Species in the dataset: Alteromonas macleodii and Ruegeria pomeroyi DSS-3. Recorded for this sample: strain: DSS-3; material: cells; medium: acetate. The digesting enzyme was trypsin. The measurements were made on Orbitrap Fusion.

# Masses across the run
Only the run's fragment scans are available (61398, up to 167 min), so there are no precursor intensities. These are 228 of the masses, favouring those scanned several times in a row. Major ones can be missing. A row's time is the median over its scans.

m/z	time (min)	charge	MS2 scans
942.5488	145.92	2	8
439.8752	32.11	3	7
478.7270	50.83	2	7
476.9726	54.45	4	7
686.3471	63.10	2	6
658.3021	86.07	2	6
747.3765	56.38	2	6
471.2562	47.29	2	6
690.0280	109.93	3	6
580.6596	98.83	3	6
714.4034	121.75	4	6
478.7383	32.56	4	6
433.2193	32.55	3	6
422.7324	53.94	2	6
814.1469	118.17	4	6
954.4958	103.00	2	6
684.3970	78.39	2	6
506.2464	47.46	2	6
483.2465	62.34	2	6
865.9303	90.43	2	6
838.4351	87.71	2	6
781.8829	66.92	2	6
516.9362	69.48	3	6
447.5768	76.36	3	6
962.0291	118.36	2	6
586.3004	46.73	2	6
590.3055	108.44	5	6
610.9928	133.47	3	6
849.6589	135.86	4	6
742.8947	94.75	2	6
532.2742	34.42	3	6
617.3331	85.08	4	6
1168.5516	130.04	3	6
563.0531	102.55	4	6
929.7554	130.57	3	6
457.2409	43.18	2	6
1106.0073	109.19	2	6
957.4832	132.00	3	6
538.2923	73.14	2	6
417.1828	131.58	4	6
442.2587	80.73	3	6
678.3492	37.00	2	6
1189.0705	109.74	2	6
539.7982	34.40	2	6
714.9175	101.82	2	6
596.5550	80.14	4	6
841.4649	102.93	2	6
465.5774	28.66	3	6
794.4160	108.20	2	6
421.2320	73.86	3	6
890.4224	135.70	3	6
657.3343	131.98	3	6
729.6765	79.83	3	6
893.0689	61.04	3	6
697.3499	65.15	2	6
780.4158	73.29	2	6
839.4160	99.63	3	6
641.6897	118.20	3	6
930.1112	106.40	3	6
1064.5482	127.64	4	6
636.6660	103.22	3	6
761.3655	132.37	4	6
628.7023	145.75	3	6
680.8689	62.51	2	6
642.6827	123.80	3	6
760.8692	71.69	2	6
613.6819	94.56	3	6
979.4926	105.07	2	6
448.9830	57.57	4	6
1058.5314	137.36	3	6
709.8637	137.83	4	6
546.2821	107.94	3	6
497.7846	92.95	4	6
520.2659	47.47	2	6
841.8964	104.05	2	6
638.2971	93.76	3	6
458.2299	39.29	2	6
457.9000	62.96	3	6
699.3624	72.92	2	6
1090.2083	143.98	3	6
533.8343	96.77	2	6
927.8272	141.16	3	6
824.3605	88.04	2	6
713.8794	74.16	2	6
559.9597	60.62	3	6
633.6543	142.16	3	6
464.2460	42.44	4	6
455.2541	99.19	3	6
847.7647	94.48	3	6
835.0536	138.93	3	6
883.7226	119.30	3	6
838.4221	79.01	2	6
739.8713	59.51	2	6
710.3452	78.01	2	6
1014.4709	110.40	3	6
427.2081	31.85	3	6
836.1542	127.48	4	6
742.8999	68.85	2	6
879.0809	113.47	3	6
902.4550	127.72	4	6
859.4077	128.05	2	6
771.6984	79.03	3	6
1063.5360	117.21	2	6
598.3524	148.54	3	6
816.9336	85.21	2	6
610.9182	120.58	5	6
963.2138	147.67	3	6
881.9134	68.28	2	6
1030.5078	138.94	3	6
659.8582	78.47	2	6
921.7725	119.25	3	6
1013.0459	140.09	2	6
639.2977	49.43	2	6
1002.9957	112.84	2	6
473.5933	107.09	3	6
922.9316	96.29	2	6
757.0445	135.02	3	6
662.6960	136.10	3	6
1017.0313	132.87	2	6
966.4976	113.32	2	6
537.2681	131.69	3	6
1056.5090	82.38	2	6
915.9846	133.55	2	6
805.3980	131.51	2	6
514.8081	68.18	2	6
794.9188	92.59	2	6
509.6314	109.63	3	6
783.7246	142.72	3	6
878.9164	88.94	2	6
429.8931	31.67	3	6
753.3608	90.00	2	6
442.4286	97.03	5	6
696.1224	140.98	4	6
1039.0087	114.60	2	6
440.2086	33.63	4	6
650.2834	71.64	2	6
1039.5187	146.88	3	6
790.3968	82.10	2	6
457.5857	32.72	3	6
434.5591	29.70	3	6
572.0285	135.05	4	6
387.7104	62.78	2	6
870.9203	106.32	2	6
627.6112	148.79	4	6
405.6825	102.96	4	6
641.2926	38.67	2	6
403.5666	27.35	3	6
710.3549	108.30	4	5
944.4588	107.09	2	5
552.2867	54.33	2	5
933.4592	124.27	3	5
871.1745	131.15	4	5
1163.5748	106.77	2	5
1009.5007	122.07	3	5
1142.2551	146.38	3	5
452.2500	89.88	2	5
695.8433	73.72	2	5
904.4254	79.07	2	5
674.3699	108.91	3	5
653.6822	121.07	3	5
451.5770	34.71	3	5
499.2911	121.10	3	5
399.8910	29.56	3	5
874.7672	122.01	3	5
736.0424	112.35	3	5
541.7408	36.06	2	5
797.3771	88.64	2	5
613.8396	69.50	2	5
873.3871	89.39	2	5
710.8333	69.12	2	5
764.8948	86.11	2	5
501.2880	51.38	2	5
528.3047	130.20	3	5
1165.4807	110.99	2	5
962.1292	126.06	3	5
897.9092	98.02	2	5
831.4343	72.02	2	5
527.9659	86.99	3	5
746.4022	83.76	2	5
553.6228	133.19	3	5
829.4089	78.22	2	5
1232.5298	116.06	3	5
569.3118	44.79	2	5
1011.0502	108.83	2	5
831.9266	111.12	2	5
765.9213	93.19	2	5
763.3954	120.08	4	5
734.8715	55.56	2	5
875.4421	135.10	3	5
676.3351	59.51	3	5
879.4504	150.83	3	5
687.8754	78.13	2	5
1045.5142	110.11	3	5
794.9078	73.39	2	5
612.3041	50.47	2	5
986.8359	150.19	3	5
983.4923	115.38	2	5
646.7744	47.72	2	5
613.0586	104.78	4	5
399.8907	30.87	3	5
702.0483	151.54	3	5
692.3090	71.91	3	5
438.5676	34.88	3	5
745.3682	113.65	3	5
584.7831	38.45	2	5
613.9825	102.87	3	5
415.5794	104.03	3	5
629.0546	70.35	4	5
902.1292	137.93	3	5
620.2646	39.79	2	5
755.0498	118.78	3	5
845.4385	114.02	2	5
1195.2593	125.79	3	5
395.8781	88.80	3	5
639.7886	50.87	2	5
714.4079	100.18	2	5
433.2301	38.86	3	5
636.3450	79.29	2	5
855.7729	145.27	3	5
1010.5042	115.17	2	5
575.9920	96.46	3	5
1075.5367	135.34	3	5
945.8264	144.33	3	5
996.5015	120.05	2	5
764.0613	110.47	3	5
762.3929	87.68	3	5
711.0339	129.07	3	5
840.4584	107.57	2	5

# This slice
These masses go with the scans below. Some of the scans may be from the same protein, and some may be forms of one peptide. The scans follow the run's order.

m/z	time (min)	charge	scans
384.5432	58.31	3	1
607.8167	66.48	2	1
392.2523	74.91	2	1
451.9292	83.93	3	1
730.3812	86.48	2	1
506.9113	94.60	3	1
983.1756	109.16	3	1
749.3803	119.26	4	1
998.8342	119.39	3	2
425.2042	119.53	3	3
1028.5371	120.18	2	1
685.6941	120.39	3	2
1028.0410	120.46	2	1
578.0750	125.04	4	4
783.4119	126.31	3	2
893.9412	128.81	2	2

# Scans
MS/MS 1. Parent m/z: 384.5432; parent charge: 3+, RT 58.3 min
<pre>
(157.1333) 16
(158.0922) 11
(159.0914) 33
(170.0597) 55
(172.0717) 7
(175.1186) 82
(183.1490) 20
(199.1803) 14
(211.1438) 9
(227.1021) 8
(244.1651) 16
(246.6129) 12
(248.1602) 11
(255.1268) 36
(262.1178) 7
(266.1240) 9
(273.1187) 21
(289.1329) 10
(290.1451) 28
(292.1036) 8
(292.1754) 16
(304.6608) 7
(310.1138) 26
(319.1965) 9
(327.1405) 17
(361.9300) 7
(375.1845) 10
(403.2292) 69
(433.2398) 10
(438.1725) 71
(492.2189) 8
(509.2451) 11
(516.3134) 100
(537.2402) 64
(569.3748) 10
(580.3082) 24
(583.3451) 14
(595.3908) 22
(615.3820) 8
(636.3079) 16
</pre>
Ranked matches:
1) DGHQVVLIDR [almost certain]
Source protein: Oxidoreductase, FAD-binding protein (SPO3666, Q5LM97)
Fragment annotation:
m/z 175.1186: y1
m/z 290.1451: y2
m/z 403.2292: y3
m/z 516.3134: y4
m/z 615.3820: y5
m/z 310.1138: b3
m/z 438.1725: b4
m/z 537.2402: b5
m/z 636.3079: b6
m/z 158.0922: y1-NH3
m/z 273.1187: y2-NH3
m/z 292.1036: b3-H2O
m/z 509.2451: a5
m/z 266.1240: internal HQ

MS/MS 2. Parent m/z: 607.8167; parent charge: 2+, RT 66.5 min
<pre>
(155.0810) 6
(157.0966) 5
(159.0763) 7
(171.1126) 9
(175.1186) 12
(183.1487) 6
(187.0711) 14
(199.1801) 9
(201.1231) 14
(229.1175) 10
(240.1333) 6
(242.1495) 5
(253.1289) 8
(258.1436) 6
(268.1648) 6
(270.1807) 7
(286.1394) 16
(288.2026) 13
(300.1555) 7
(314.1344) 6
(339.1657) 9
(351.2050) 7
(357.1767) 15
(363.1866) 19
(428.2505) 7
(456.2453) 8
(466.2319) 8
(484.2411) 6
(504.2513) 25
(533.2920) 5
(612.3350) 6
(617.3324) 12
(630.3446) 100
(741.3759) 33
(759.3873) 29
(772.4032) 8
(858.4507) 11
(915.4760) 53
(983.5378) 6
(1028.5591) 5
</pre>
Ranked matches:
1) ADLGVEPGLSEK [almost certain]
Source protein: TfoX N-terminal domain-containing protein (SPO2347, Q5LQY5)
Fragment annotation:
m/z 363.1866: y3
m/z 533.2920: y5
m/z 630.3446: y6
m/z 759.3873: y7
m/z 858.4507: y8
m/z 915.4760: y9
m/z 1028.5591: y10
m/z 187.0711: b2
m/z 300.1555: b3
m/z 357.1767: b4
m/z 456.2453: b5
m/z 258.1436: y2-H2O
m/z 612.3350: y6-H2O
m/z 741.3759: y7-H2O
m/z 339.1657: b4-H2O
m/z 159.0763: a2
m/z 428.2505: a5
m/z 155.0810: internal PG
m/z 157.0966: internal GV
m/z 171.1126: internal LG
m/z 201.1231: internal LS
m/z 229.1175: internal DL
m/z 268.1648: internal PGL
m/z 270.1807: internal LGV
m/z 286.1394: internal DLG
m/z 484.2411: internal PGLSE

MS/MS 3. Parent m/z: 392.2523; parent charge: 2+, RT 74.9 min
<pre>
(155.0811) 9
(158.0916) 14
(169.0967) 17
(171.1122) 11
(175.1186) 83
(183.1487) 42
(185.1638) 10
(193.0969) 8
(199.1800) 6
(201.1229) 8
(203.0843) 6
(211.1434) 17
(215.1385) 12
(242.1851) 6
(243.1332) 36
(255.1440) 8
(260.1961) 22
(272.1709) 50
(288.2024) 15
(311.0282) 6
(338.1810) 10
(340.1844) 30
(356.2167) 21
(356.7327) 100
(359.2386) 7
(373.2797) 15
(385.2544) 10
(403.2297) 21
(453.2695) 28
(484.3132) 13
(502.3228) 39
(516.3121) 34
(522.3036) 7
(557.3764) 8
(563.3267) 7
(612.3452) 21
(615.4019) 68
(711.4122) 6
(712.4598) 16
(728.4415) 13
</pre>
Ranked matches:
1) APIELLK [almost certain]
Source protein: Oxidoreductase, FAD-binding protein (SPO3666, Q5LM97)
Fragment annotation:
m/z 260.1961: y2
m/z 373.2797: y3
m/z 502.3228: y4
m/z 615.4019: y5
m/z 712.4598: y6
m/z 356.7327: y6^2+
m/z 169.0967: b2
m/z 242.1851: y2-H2O
m/z 484.3132: y4-H2O
m/z 340.1844: internal PIE
m/z 356.2167: internal IEL
m/z 453.2695: internal PIEL

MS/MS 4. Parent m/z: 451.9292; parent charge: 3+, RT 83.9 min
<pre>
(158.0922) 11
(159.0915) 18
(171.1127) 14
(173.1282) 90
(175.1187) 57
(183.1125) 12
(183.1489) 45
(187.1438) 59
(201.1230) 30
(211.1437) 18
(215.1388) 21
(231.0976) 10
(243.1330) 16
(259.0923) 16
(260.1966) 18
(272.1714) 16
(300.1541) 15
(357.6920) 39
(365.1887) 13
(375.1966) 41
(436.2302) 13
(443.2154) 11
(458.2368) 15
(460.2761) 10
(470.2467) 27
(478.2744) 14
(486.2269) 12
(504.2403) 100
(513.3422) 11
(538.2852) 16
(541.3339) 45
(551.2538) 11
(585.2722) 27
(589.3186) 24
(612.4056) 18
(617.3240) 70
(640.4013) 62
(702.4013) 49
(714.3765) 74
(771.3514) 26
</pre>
Ranked matches:
1) KLGLEVPLEAER [almost certain]
Source protein: Oxidoreductase, FAD-binding protein (SPO3666, Q5LM97)
Fragment annotation:
m/z 175.1187: y1
m/z 375.1966: y3
m/z 504.2403: y4
m/z 617.3240: y5
m/z 714.3765: y6
m/z 357.6920: y6^2+
m/z 541.3339: b5
m/z 640.4013: b6
m/z 158.0922: y1-NH3
m/z 486.2269: y4-H2O
m/z 513.3422: a5
m/z 612.4056: a6
m/z 171.1127: internal LG
m/z 183.1489: internal PL-CO
m/z 211.1437: internal PL
m/z 215.1388: internal LE-CO
m/z 243.1330: internal LE
m/z 300.1541: internal GLE
m/z 443.2154: internal LEAE

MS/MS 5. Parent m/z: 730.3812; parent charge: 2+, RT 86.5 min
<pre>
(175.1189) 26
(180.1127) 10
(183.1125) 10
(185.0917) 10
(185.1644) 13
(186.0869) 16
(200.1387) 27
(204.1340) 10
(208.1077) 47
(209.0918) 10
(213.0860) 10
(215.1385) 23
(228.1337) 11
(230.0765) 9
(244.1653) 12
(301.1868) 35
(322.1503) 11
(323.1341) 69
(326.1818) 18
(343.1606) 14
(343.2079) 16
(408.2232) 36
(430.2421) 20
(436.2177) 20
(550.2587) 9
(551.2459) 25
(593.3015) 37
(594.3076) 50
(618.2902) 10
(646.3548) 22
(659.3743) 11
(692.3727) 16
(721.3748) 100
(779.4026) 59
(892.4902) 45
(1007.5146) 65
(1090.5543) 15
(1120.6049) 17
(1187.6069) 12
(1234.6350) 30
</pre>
Ranked matches:
1) QPNIDLSVYSPAR [almost certain]
Source protein: Oxidoreductase, FAD-binding protein (SPO3666, Q5LM97)
Fragment annotation:
m/z 175.1189: y1
m/z 343.2079: y3
m/z 430.2421: y4
m/z 593.3015: y5
m/z 692.3727: y6
m/z 779.4026: y7
m/z 892.4902: y8
m/z 1007.5146: y9
m/z 1120.6049: y10
m/z 1234.6350: y11
m/z 326.1818: y3-NH3
m/z 208.1077: b2-H2O
m/z 209.0918: b2-NH3
m/z 322.1503: b3-H2O
m/z 323.1341: b3-NH3
m/z 436.2177: b4-NH3
m/z 550.2587: b5-H2O
m/z 551.2459: b5-NH3
m/z 721.3748: parent-H2O^2+
m/z 185.0917: internal SP
m/z 200.1387: internal NI-CO
m/z 228.1337: internal NI
m/z 343.1606: internal NID

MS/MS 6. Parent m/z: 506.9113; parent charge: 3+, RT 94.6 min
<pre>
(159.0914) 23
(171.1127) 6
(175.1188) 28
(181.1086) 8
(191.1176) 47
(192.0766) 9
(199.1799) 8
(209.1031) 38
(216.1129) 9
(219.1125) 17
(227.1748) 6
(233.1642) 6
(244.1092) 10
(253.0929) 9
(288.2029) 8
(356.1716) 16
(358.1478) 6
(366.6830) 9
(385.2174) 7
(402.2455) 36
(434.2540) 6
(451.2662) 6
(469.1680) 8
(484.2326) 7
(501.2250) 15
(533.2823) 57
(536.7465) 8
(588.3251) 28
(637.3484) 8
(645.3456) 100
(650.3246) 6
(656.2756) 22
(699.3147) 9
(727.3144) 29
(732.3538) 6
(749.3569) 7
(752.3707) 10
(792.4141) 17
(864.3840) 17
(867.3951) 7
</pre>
Ranked matches:
1) AHFQGDAFGWNLR [almost certain]
Source protein: Oxidoreductase, FAD-binding protein (SPO3666, Q5LM97)
Fragment annotation:
m/z 175.1188: y1
m/z 288.2029: y2
m/z 402.2455: y3
m/z 588.3251: y4
m/z 645.3456: y5
m/z 792.4141: y6
m/z 209.1031: b2
m/z 356.1716: b3
m/z 484.2326: b4
m/z 656.2756: b6
m/z 727.3144: b7
m/z 385.2174: y3-NH3
m/z 181.1086: a2
m/z 191.1176: internal AF-CO
m/z 216.1129: internal GW-CO
m/z 219.1125: internal AF
m/z 244.1092: internal GW
m/z 358.1478: internal GWN
m/z 159.0914: imm W
Probable second peptide in the scan: FDDWYLR (2+), giving y3 451.2662, y4 637.3484, y5 752.3707, y6 867.3951

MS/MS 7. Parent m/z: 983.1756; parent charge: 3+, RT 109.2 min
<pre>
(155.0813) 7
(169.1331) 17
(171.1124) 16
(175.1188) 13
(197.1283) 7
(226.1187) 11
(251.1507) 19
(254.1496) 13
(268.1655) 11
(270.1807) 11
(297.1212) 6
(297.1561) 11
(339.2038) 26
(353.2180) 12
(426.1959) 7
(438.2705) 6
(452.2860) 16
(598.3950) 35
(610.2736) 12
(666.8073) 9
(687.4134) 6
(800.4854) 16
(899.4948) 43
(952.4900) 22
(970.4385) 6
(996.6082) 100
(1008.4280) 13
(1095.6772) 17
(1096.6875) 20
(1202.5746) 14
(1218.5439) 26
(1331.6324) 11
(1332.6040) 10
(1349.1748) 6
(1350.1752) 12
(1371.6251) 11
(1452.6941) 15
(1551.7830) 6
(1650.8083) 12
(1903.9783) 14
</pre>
Ranked matches:
1) AGPAEGTSYGNGGVLASC(+57.02)SIVPVTTPGLIAK at M+3 [about even]
2) AGPAEGTSYGN(+0.98)GGVLASC(+57.02)SIVPVTTPGLIAK at M+2 [less likely]
Either deamidation, or the instrument picked a heavier isotope.
Source protein: Oxidoreductase, FAD-binding protein (SPO3666, Q5LM97)
Fragment annotation (first sequence):
m/z 598.3950: y6
m/z 800.4854: y8
m/z 996.6082: y10
m/z 1095.6772: y11
m/z 226.1187: b3
m/z 297.1561: b4
m/z 426.1959: b5
m/z 1218.5439: b14
m/z 1331.6324: b15
m/z 268.1655: internal PGL
m/z 270.1807: internal GVL
m/z 452.2860: internal PGLIA
m/z 1096.6875: y11 M+1

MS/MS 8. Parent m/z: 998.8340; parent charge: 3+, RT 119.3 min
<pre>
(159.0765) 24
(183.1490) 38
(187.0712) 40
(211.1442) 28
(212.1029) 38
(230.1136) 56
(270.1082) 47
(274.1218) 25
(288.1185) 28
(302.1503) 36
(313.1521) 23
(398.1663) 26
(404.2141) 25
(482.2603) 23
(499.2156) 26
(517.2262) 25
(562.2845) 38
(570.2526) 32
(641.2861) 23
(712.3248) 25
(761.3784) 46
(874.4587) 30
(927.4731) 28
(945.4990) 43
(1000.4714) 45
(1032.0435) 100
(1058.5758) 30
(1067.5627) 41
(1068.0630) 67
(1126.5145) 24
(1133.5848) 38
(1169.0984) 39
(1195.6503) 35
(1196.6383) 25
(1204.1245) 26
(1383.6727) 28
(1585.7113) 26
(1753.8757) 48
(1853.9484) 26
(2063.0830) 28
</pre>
Ranked matches:
1) DATQTAAAMAPIVGDSLADHLALAQGTGAEK [highly likely]
Source protein: Oxidoreductase, FAD-binding protein (SPO3666, Q5LM97)
Fragment annotation:
m/z 404.2141: y4
m/z 562.2845: y6
m/z 761.3784: y8
m/z 874.4587: y9
m/z 945.4990: y10
m/z 1058.5758: y11
m/z 1195.6503: y12
m/z 1753.8757: y18
m/z 2063.0830: y21
m/z 1032.0435: y21^2+
m/z 1067.5627: y22^2+
m/z 1204.1245: y25^2+
m/z 187.0712: b2
m/z 288.1185: b3
m/z 517.2262: b5
m/z 270.1082: b3-H2O
m/z 398.1663: b4-H2O
m/z 499.2156: b5-H2O
m/z 570.2526: b6-H2O
m/z 641.2861: b7-H2O
m/z 712.3248: b8-H2O
m/z 159.0765: a2
m/z 183.1490: internal PI-CO
m/z 211.1442: internal PI
m/z 212.1029: internal TQ-H2O
m/z 230.1136: internal TQ
m/z 274.1218: internal AAM
m/z 482.2603: internal PIVGD
m/z 1068.0630: y22^2+ M+1

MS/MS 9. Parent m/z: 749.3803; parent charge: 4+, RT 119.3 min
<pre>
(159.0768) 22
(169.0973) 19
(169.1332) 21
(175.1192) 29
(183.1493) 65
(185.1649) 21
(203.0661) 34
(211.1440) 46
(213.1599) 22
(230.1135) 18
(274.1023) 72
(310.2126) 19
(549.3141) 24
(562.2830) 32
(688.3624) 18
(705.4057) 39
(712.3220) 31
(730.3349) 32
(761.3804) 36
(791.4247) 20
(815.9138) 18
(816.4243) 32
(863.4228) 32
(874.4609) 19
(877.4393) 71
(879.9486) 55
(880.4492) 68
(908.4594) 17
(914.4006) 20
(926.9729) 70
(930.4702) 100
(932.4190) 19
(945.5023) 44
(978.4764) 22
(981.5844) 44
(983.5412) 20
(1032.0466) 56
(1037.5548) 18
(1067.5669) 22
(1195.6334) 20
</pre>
Same neutral mass as scan 8, at another charge and at about the same time. Shared peaks include scan 8's y6, y8, y9, y10, y12, y21^2+ and y22^2+.
Ranked matches:
1) DATQTAAAMAPIVGDSLADHLALAQGTGAEK [highly likely]
Source protein: Oxidoreductase, FAD-binding protein (SPO3666, Q5LM97)
Fragment annotation:
m/z 562.2830: y6
m/z 761.3804: y8
m/z 874.4609: y9
m/z 945.5023: y10
m/z 1195.6334: y12
m/z 791.4247: y16^2+
m/z 877.4393: y18^2+
m/z 926.9729: y19^2+
m/z 1032.0466: y21^2+
m/z 688.3624: y21^3+
m/z 1067.5669: y22^2+
m/z 730.3349: b8
m/z 932.4190: b10
m/z 712.3220: b8-H2O
m/z 914.4006: b10-H2O
m/z 159.0768: a2
m/z 230.1135: internal TGA
m/z 310.2126: internal PIV

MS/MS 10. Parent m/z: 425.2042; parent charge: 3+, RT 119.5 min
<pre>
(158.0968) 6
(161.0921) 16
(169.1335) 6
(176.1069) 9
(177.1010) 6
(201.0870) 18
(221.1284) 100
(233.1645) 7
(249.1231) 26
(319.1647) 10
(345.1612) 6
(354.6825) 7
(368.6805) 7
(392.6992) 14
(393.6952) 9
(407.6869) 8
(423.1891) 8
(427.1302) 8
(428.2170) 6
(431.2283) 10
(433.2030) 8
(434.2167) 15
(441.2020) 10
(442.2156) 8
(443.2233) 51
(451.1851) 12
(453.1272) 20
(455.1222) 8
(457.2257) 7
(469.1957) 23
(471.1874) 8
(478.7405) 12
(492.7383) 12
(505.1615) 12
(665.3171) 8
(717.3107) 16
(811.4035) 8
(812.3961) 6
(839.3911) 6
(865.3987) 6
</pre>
Ranked matches:
1) AYSETLAETMR at M+2 [less likely]
Source protein: TfoX N-terminal domain-containing protein (SPO2347, Q5LQY5), if the peptide is right
Fragment annotation:
m/z 451.1851: b4
m/z 665.3171: b6
m/z 865.3987: b8
m/z 423.1891: a4

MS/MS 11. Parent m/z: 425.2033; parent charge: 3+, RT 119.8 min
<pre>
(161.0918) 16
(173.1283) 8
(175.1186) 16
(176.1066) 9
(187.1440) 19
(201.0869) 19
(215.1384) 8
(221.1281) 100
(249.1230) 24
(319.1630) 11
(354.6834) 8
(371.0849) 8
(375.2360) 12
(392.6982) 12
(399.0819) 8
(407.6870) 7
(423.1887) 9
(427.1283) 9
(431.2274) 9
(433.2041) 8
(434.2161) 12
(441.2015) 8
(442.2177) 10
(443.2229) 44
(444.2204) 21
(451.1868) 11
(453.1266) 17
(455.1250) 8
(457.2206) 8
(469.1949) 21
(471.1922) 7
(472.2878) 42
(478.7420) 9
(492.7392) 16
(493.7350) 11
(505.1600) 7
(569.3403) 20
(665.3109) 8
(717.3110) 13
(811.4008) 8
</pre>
Ranked matches:
1) AYSETLAETMR at M+2 [less likely]
Source protein: TfoX N-terminal domain-containing protein (SPO2347, Q5LQY5), if the peptide is right
Fragment annotation:
m/z 175.1186: y1
m/z 451.1868: b4
m/z 665.3109: b6
m/z 423.1887: a4

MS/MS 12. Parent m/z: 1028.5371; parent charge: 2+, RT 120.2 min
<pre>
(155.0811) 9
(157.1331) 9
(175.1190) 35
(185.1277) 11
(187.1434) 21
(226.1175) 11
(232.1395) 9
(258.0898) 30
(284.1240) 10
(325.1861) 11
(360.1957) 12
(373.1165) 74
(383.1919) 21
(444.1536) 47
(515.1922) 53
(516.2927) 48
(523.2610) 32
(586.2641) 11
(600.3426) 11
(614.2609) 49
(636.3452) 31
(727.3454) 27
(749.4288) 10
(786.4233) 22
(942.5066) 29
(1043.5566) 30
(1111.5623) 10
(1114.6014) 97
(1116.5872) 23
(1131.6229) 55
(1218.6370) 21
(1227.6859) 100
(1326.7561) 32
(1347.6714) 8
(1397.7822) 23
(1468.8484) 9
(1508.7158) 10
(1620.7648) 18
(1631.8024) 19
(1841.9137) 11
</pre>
Ranked matches:
1) TIPC(+57.02)DAAVIATGVWSGPLAR at M+1 [almost certain]
Source protein: Oxidoreductase, FAD-binding protein (SPO3666, Q5LM97)
Fragment annotation:
m/z 175.1190: y1
m/z 600.3426: y6
m/z 786.4233: y7
m/z 942.5066: y9
m/z 1043.5566: y10
m/z 1114.6014: y11
m/z 1227.6859: y12
m/z 1326.7561: y13
m/z 1397.7822: y14
m/z 1468.8484: y15
m/z 187.1434: a2
m/z 373.1165: internal PC(+57.02)D
m/z 444.1536: internal PC(+57.02)DA
m/z 515.1922: internal PC(+57.02)DAA
m/z 614.2609: internal PC(+57.02)DAAV

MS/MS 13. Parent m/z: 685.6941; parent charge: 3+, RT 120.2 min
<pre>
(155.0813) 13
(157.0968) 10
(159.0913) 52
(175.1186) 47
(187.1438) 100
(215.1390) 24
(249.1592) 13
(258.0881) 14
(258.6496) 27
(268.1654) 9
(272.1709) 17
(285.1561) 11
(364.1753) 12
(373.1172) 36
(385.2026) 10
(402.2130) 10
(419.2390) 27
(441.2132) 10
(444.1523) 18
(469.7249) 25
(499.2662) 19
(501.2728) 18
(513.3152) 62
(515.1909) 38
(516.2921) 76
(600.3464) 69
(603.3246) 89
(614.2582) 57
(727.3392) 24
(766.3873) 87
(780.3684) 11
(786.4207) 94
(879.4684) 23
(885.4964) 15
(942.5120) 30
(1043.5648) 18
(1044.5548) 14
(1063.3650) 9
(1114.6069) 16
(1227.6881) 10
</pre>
Ranked matches:
1) TIPC(+57.02)DAAVIATGVWSGPLAR [almost certain]
Source protein: Oxidoreductase, FAD-binding protein (SPO3666, Q5LM97)
Fragment annotation:
m/z 175.1186: y1
m/z 513.3152: y5
m/z 600.3464: y6
m/z 786.4207: y7
m/z 885.4964: y8
m/z 942.5120: y9
m/z 1043.5648: y10
m/z 1114.6069: y11
m/z 1227.6881: y12
m/z 215.1390: b2
m/z 385.2026: y7-NH3^2+
m/z 187.1438: a2
m/z 155.0813: internal GP
m/z 157.0968: internal GV
m/z 268.1654: internal GPL
m/z 373.1172: internal PC(+57.02)D
m/z 444.1523: internal PC(+57.02)DA
m/z 515.1909: internal PC(+57.02)DAA
m/z 614.2582: internal PC(+57.02)DAAV
m/z 159.0913: imm W

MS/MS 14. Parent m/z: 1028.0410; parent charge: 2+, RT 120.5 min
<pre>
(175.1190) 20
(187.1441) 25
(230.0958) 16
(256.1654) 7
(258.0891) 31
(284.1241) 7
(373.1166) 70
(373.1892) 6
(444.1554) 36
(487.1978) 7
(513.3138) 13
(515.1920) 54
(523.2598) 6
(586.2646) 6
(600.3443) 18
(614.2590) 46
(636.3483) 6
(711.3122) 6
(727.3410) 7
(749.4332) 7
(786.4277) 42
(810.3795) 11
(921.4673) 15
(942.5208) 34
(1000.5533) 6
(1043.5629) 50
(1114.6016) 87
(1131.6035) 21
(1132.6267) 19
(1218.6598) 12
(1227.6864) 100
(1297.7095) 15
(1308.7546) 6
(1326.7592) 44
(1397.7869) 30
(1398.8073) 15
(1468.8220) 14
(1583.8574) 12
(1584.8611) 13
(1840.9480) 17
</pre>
Same neutral mass as scan 13, at another charge and at about the same time. Shared peaks include that scan's y1, y5, y6, y7, y9, y10, y11 and y12.
Ranked matches:
1) TIPC(+57.02)DAAVIATGVWSGPLAR [almost certain]
Source protein: Oxidoreductase, FAD-binding protein (SPO3666, Q5LM97)
Fragment annotation:
m/z 175.1190: y1
m/z 513.3138: y5
m/z 600.3443: y6
m/z 786.4277: y7
m/z 942.5208: y9
m/z 1043.5629: y10
m/z 1114.6016: y11
m/z 1227.6864: y12
m/z 1326.7592: y13
m/z 1397.7869: y14
m/z 1468.8220: y15
m/z 1583.8574: y16
m/z 1840.9480: y18
m/z 1308.7546: y13-H2O
m/z 711.3122: b7-H2O
m/z 810.3795: b8-H2O
m/z 187.1441: a2
m/z 230.0958: internal PC(+57.02)-CO
m/z 258.0891: internal PC(+57.02)
m/z 373.1166: internal PC(+57.02)D
m/z 373.1892: internal VWS
m/z 444.1554: internal PC(+57.02)DA
m/z 515.1920: internal PC(+57.02)DAA
m/z 614.2590: internal PC(+57.02)DAAV
m/z 1584.8611: y16 M+1

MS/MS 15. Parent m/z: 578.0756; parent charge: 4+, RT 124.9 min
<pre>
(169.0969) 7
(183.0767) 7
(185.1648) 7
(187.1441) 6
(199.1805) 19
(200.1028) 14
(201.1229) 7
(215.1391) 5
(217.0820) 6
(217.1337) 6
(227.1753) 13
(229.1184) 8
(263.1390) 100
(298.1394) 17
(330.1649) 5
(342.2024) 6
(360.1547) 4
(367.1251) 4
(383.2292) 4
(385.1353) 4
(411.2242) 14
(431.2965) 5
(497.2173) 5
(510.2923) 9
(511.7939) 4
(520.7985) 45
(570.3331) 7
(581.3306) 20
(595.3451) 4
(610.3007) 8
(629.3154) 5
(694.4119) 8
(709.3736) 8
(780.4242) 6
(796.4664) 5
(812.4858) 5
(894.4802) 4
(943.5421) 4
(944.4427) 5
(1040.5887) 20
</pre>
Ranked matches: unassigned

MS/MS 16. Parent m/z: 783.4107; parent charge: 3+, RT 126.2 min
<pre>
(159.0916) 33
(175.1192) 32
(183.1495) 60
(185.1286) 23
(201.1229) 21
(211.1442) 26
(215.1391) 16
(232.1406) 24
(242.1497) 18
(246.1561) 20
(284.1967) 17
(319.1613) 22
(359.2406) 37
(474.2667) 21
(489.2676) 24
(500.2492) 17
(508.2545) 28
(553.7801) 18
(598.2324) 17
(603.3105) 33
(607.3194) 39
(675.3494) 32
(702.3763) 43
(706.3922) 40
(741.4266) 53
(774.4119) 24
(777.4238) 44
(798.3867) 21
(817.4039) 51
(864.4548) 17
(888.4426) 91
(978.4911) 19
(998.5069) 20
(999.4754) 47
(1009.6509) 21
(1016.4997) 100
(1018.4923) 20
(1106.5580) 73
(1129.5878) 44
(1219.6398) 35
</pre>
Ranked matches:
1) DLAAHVVASGGQLIQADVEDIAR [almost certain]
Source protein: Oxidoreductase, FAD-binding protein (SPO3666, Q5LM97)
Fragment annotation:
m/z 175.1192: y1
m/z 246.1561: y2
m/z 359.2406: y3
m/z 474.2667: y4
m/z 603.3105: y5
m/z 702.3763: y6
m/z 817.4039: y7
m/z 888.4426: y8
m/z 1016.4997: y9
m/z 1129.5878: y10
m/z 508.2545: b5
m/z 607.3194: b6
m/z 706.3922: b7
m/z 777.4238: b8
m/z 864.4548: b9
m/z 978.4911: b11
m/z 1106.5580: b12
m/z 553.7801: b12^2+
m/z 1219.6398: b13
m/z 999.4754: y9-NH3
m/z 201.1229: a2
m/z 185.1286: internal LA
m/z 242.1497: internal QL
Probable second peptide in the scan: GVPISPFDGHGQPYHIAGSDASGIVWAVGDK (4+), giving y3 319.1613, y5 489.2676, y6 675.3494, y7 774.4119

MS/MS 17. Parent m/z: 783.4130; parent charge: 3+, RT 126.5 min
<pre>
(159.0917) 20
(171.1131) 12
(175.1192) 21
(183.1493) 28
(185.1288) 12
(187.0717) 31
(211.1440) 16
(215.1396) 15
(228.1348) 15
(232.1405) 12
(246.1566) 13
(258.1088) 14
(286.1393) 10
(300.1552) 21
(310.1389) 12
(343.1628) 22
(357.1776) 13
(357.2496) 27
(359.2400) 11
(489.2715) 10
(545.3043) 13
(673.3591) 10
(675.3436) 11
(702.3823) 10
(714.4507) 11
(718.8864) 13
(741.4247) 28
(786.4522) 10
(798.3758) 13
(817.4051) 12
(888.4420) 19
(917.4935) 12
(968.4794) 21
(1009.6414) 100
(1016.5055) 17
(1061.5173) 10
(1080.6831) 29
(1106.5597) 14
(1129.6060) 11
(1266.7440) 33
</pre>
Same precursor as scan 16 and at about the same time. Shared peaks include scan 16's b12, y1, y2, y3, y6, y7, y8 and y9.
Ranked matches:
1) DLAAHVVASGGQLIQADVEDIAR [highly likely]
Source protein: Oxidoreductase, FAD-binding protein (SPO3666, Q5LM97)
Fragment annotation:
m/z 175.1192: y1
m/z 246.1566: y2
m/z 359.2400: y3
m/z 702.3823: y6
m/z 817.4051: y7
m/z 888.4420: y8
m/z 1016.5055: y9
m/z 300.1552: b3
m/z 1106.5597: b12
Probable second peptide in the scan: GIDYITDMPPDPIMIQGLEAR (3+), giving b2 171.1131, b3 286.1393, y5 545.3043, y6 673.3591, y7 786.4522, y8 917.4935

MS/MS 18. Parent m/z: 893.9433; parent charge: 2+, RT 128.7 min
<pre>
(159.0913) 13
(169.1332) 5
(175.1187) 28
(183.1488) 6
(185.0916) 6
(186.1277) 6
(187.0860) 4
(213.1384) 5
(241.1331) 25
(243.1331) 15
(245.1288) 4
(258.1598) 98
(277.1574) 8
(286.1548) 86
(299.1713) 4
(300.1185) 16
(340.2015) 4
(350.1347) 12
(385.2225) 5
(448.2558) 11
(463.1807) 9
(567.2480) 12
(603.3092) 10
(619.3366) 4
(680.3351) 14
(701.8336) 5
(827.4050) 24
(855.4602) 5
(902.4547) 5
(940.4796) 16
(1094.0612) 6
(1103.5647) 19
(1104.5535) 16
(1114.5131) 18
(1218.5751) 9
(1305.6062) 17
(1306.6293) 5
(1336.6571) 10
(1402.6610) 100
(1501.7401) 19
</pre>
Ranked matches:
1) WVVPSDYLFIYNDR [more likely than not]
2) WVVPSDYLFLYNDR [less likely]
Leucine and isoleucine cannot be told apart here.
Source protein: Oxidoreductase, FAD-binding protein (SPO3666, Q5LM97)
Fragment annotation (first sequence):
m/z 175.1187: y1
m/z 567.2480: y4
m/z 680.3351: y5
m/z 827.4050: y6
m/z 940.4796: y7
m/z 1218.5751: y9
m/z 1305.6062: y10
m/z 1402.6610: y11
m/z 701.8336: y11^2+
m/z 1501.7401: y12
m/z 286.1548: b2
m/z 385.2225: b3
m/z 258.1598: a2
m/z 185.0916: internal PS
m/z 300.1185: internal PSD
m/z 463.1807: internal PSDY
m/z 159.0913: imm W

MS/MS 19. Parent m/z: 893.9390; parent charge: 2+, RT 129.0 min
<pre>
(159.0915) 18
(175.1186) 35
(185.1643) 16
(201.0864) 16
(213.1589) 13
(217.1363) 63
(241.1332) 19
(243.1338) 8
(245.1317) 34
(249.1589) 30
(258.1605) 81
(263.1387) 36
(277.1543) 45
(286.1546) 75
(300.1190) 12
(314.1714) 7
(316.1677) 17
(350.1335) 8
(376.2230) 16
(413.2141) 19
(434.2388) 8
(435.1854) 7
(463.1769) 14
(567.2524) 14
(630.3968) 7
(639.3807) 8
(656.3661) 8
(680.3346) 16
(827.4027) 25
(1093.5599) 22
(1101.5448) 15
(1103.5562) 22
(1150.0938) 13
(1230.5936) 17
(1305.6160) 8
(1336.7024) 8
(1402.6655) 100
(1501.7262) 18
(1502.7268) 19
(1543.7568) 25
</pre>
Ranked matches:
1) WVVPSDYLFIYNDR [more likely than not]
2) WVVPSDYLFLYNDR [less likely]
Leucine and isoleucine cannot be told apart here.
Source protein: Oxidoreductase, FAD-binding protein (SPO3666, Q5LM97)
Fragment annotation (first sequence):
m/z 175.1186: y1
m/z 567.2524: y4
m/z 680.3346: y5
m/z 827.4027: y6
m/z 1103.5562: y8
m/z 1305.6160: y10
m/z 1402.6655: y11
m/z 1501.7262: y12
m/z 286.1546: b2
m/z 258.1605: a2
m/z 249.1589: internal YL-CO
m/z 277.1543: internal YL
m/z 300.1190: internal PSD
m/z 159.0915: imm W
m/z 1502.7268: y12 M+1

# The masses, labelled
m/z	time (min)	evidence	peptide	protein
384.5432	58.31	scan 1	DGHQVVLIDR	Oxidoreductase, FAD-binding protein (Q5LM97)
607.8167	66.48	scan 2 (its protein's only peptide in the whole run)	ADLGVEPGLSEK	TfoX N-terminal domain-containing protein (Q5LQY5) (rests on one peptide)
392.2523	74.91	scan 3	APIELLK	Oxidoreductase, FAD-binding protein (Q5LM97)
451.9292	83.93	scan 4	KLGLEVPLEAER	Oxidoreductase, FAD-binding protein (Q5LM97)
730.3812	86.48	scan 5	QPNIDLSVYSPAR	Oxidoreductase, FAD-binding protein (Q5LM97)
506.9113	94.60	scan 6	AHFQGDAFGWNLR	Oxidoreductase, FAD-binding protein (Q5LM97)
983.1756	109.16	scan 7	AGPAEGTSYGNGGVLASC(+57.02)SIVPVTTPGLIAK at M+3 (uncertain)	Oxidoreductase, FAD-binding protein (Q5LM97)
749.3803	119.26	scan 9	DATQTAAAMAPIVGDSLADHLALAQGTGAEK	Oxidoreductase, FAD-binding protein (Q5LM97)
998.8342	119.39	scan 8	DATQTAAAMAPIVGDSLADHLALAQGTGAEK	Oxidoreductase, FAD-binding protein (Q5LM97)
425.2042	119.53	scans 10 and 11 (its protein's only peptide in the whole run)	AYSETLAETMR at M+2 (only a guess)	TfoX N-terminal domain-containing protein (Q5LQY5), if the peptide is right (rests on one peptide)
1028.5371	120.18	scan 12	TIPC(+57.02)DAAVIATGVWSGPLAR at M+1	Oxidoreductase, FAD-binding protein (Q5LM97)
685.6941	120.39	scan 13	TIPC(+57.02)DAAVIATGVWSGPLAR	Oxidoreductase, FAD-binding protein (Q5LM97)
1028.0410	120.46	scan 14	TIPC(+57.02)DAAVIATGVWSGPLAR	Oxidoreductase, FAD-binding protein (Q5LM97)
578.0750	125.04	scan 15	unlabelled	-
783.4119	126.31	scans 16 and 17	DLAAHVVASGGQLIQADVEDIAR	Oxidoreductase, FAD-binding protein (Q5LM97)
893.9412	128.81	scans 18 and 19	WVVPSDYLFIYNDR (I or L uncertain)	Oxidoreductase, FAD-binding protein (Q5LM97)

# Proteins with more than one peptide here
- Scans 1, 3, 4, 5, 6, 7, 8, 9, 12, 13, 14, 16, 17, 18 and 19: 10 peptides of Oxidoreductase, FAD-binding protein (SPO3666, Q5LM97). These scans cover residues 27-67, 104-161, 208-230, 244-275, 326-332 and 402-414 of its 421 residues.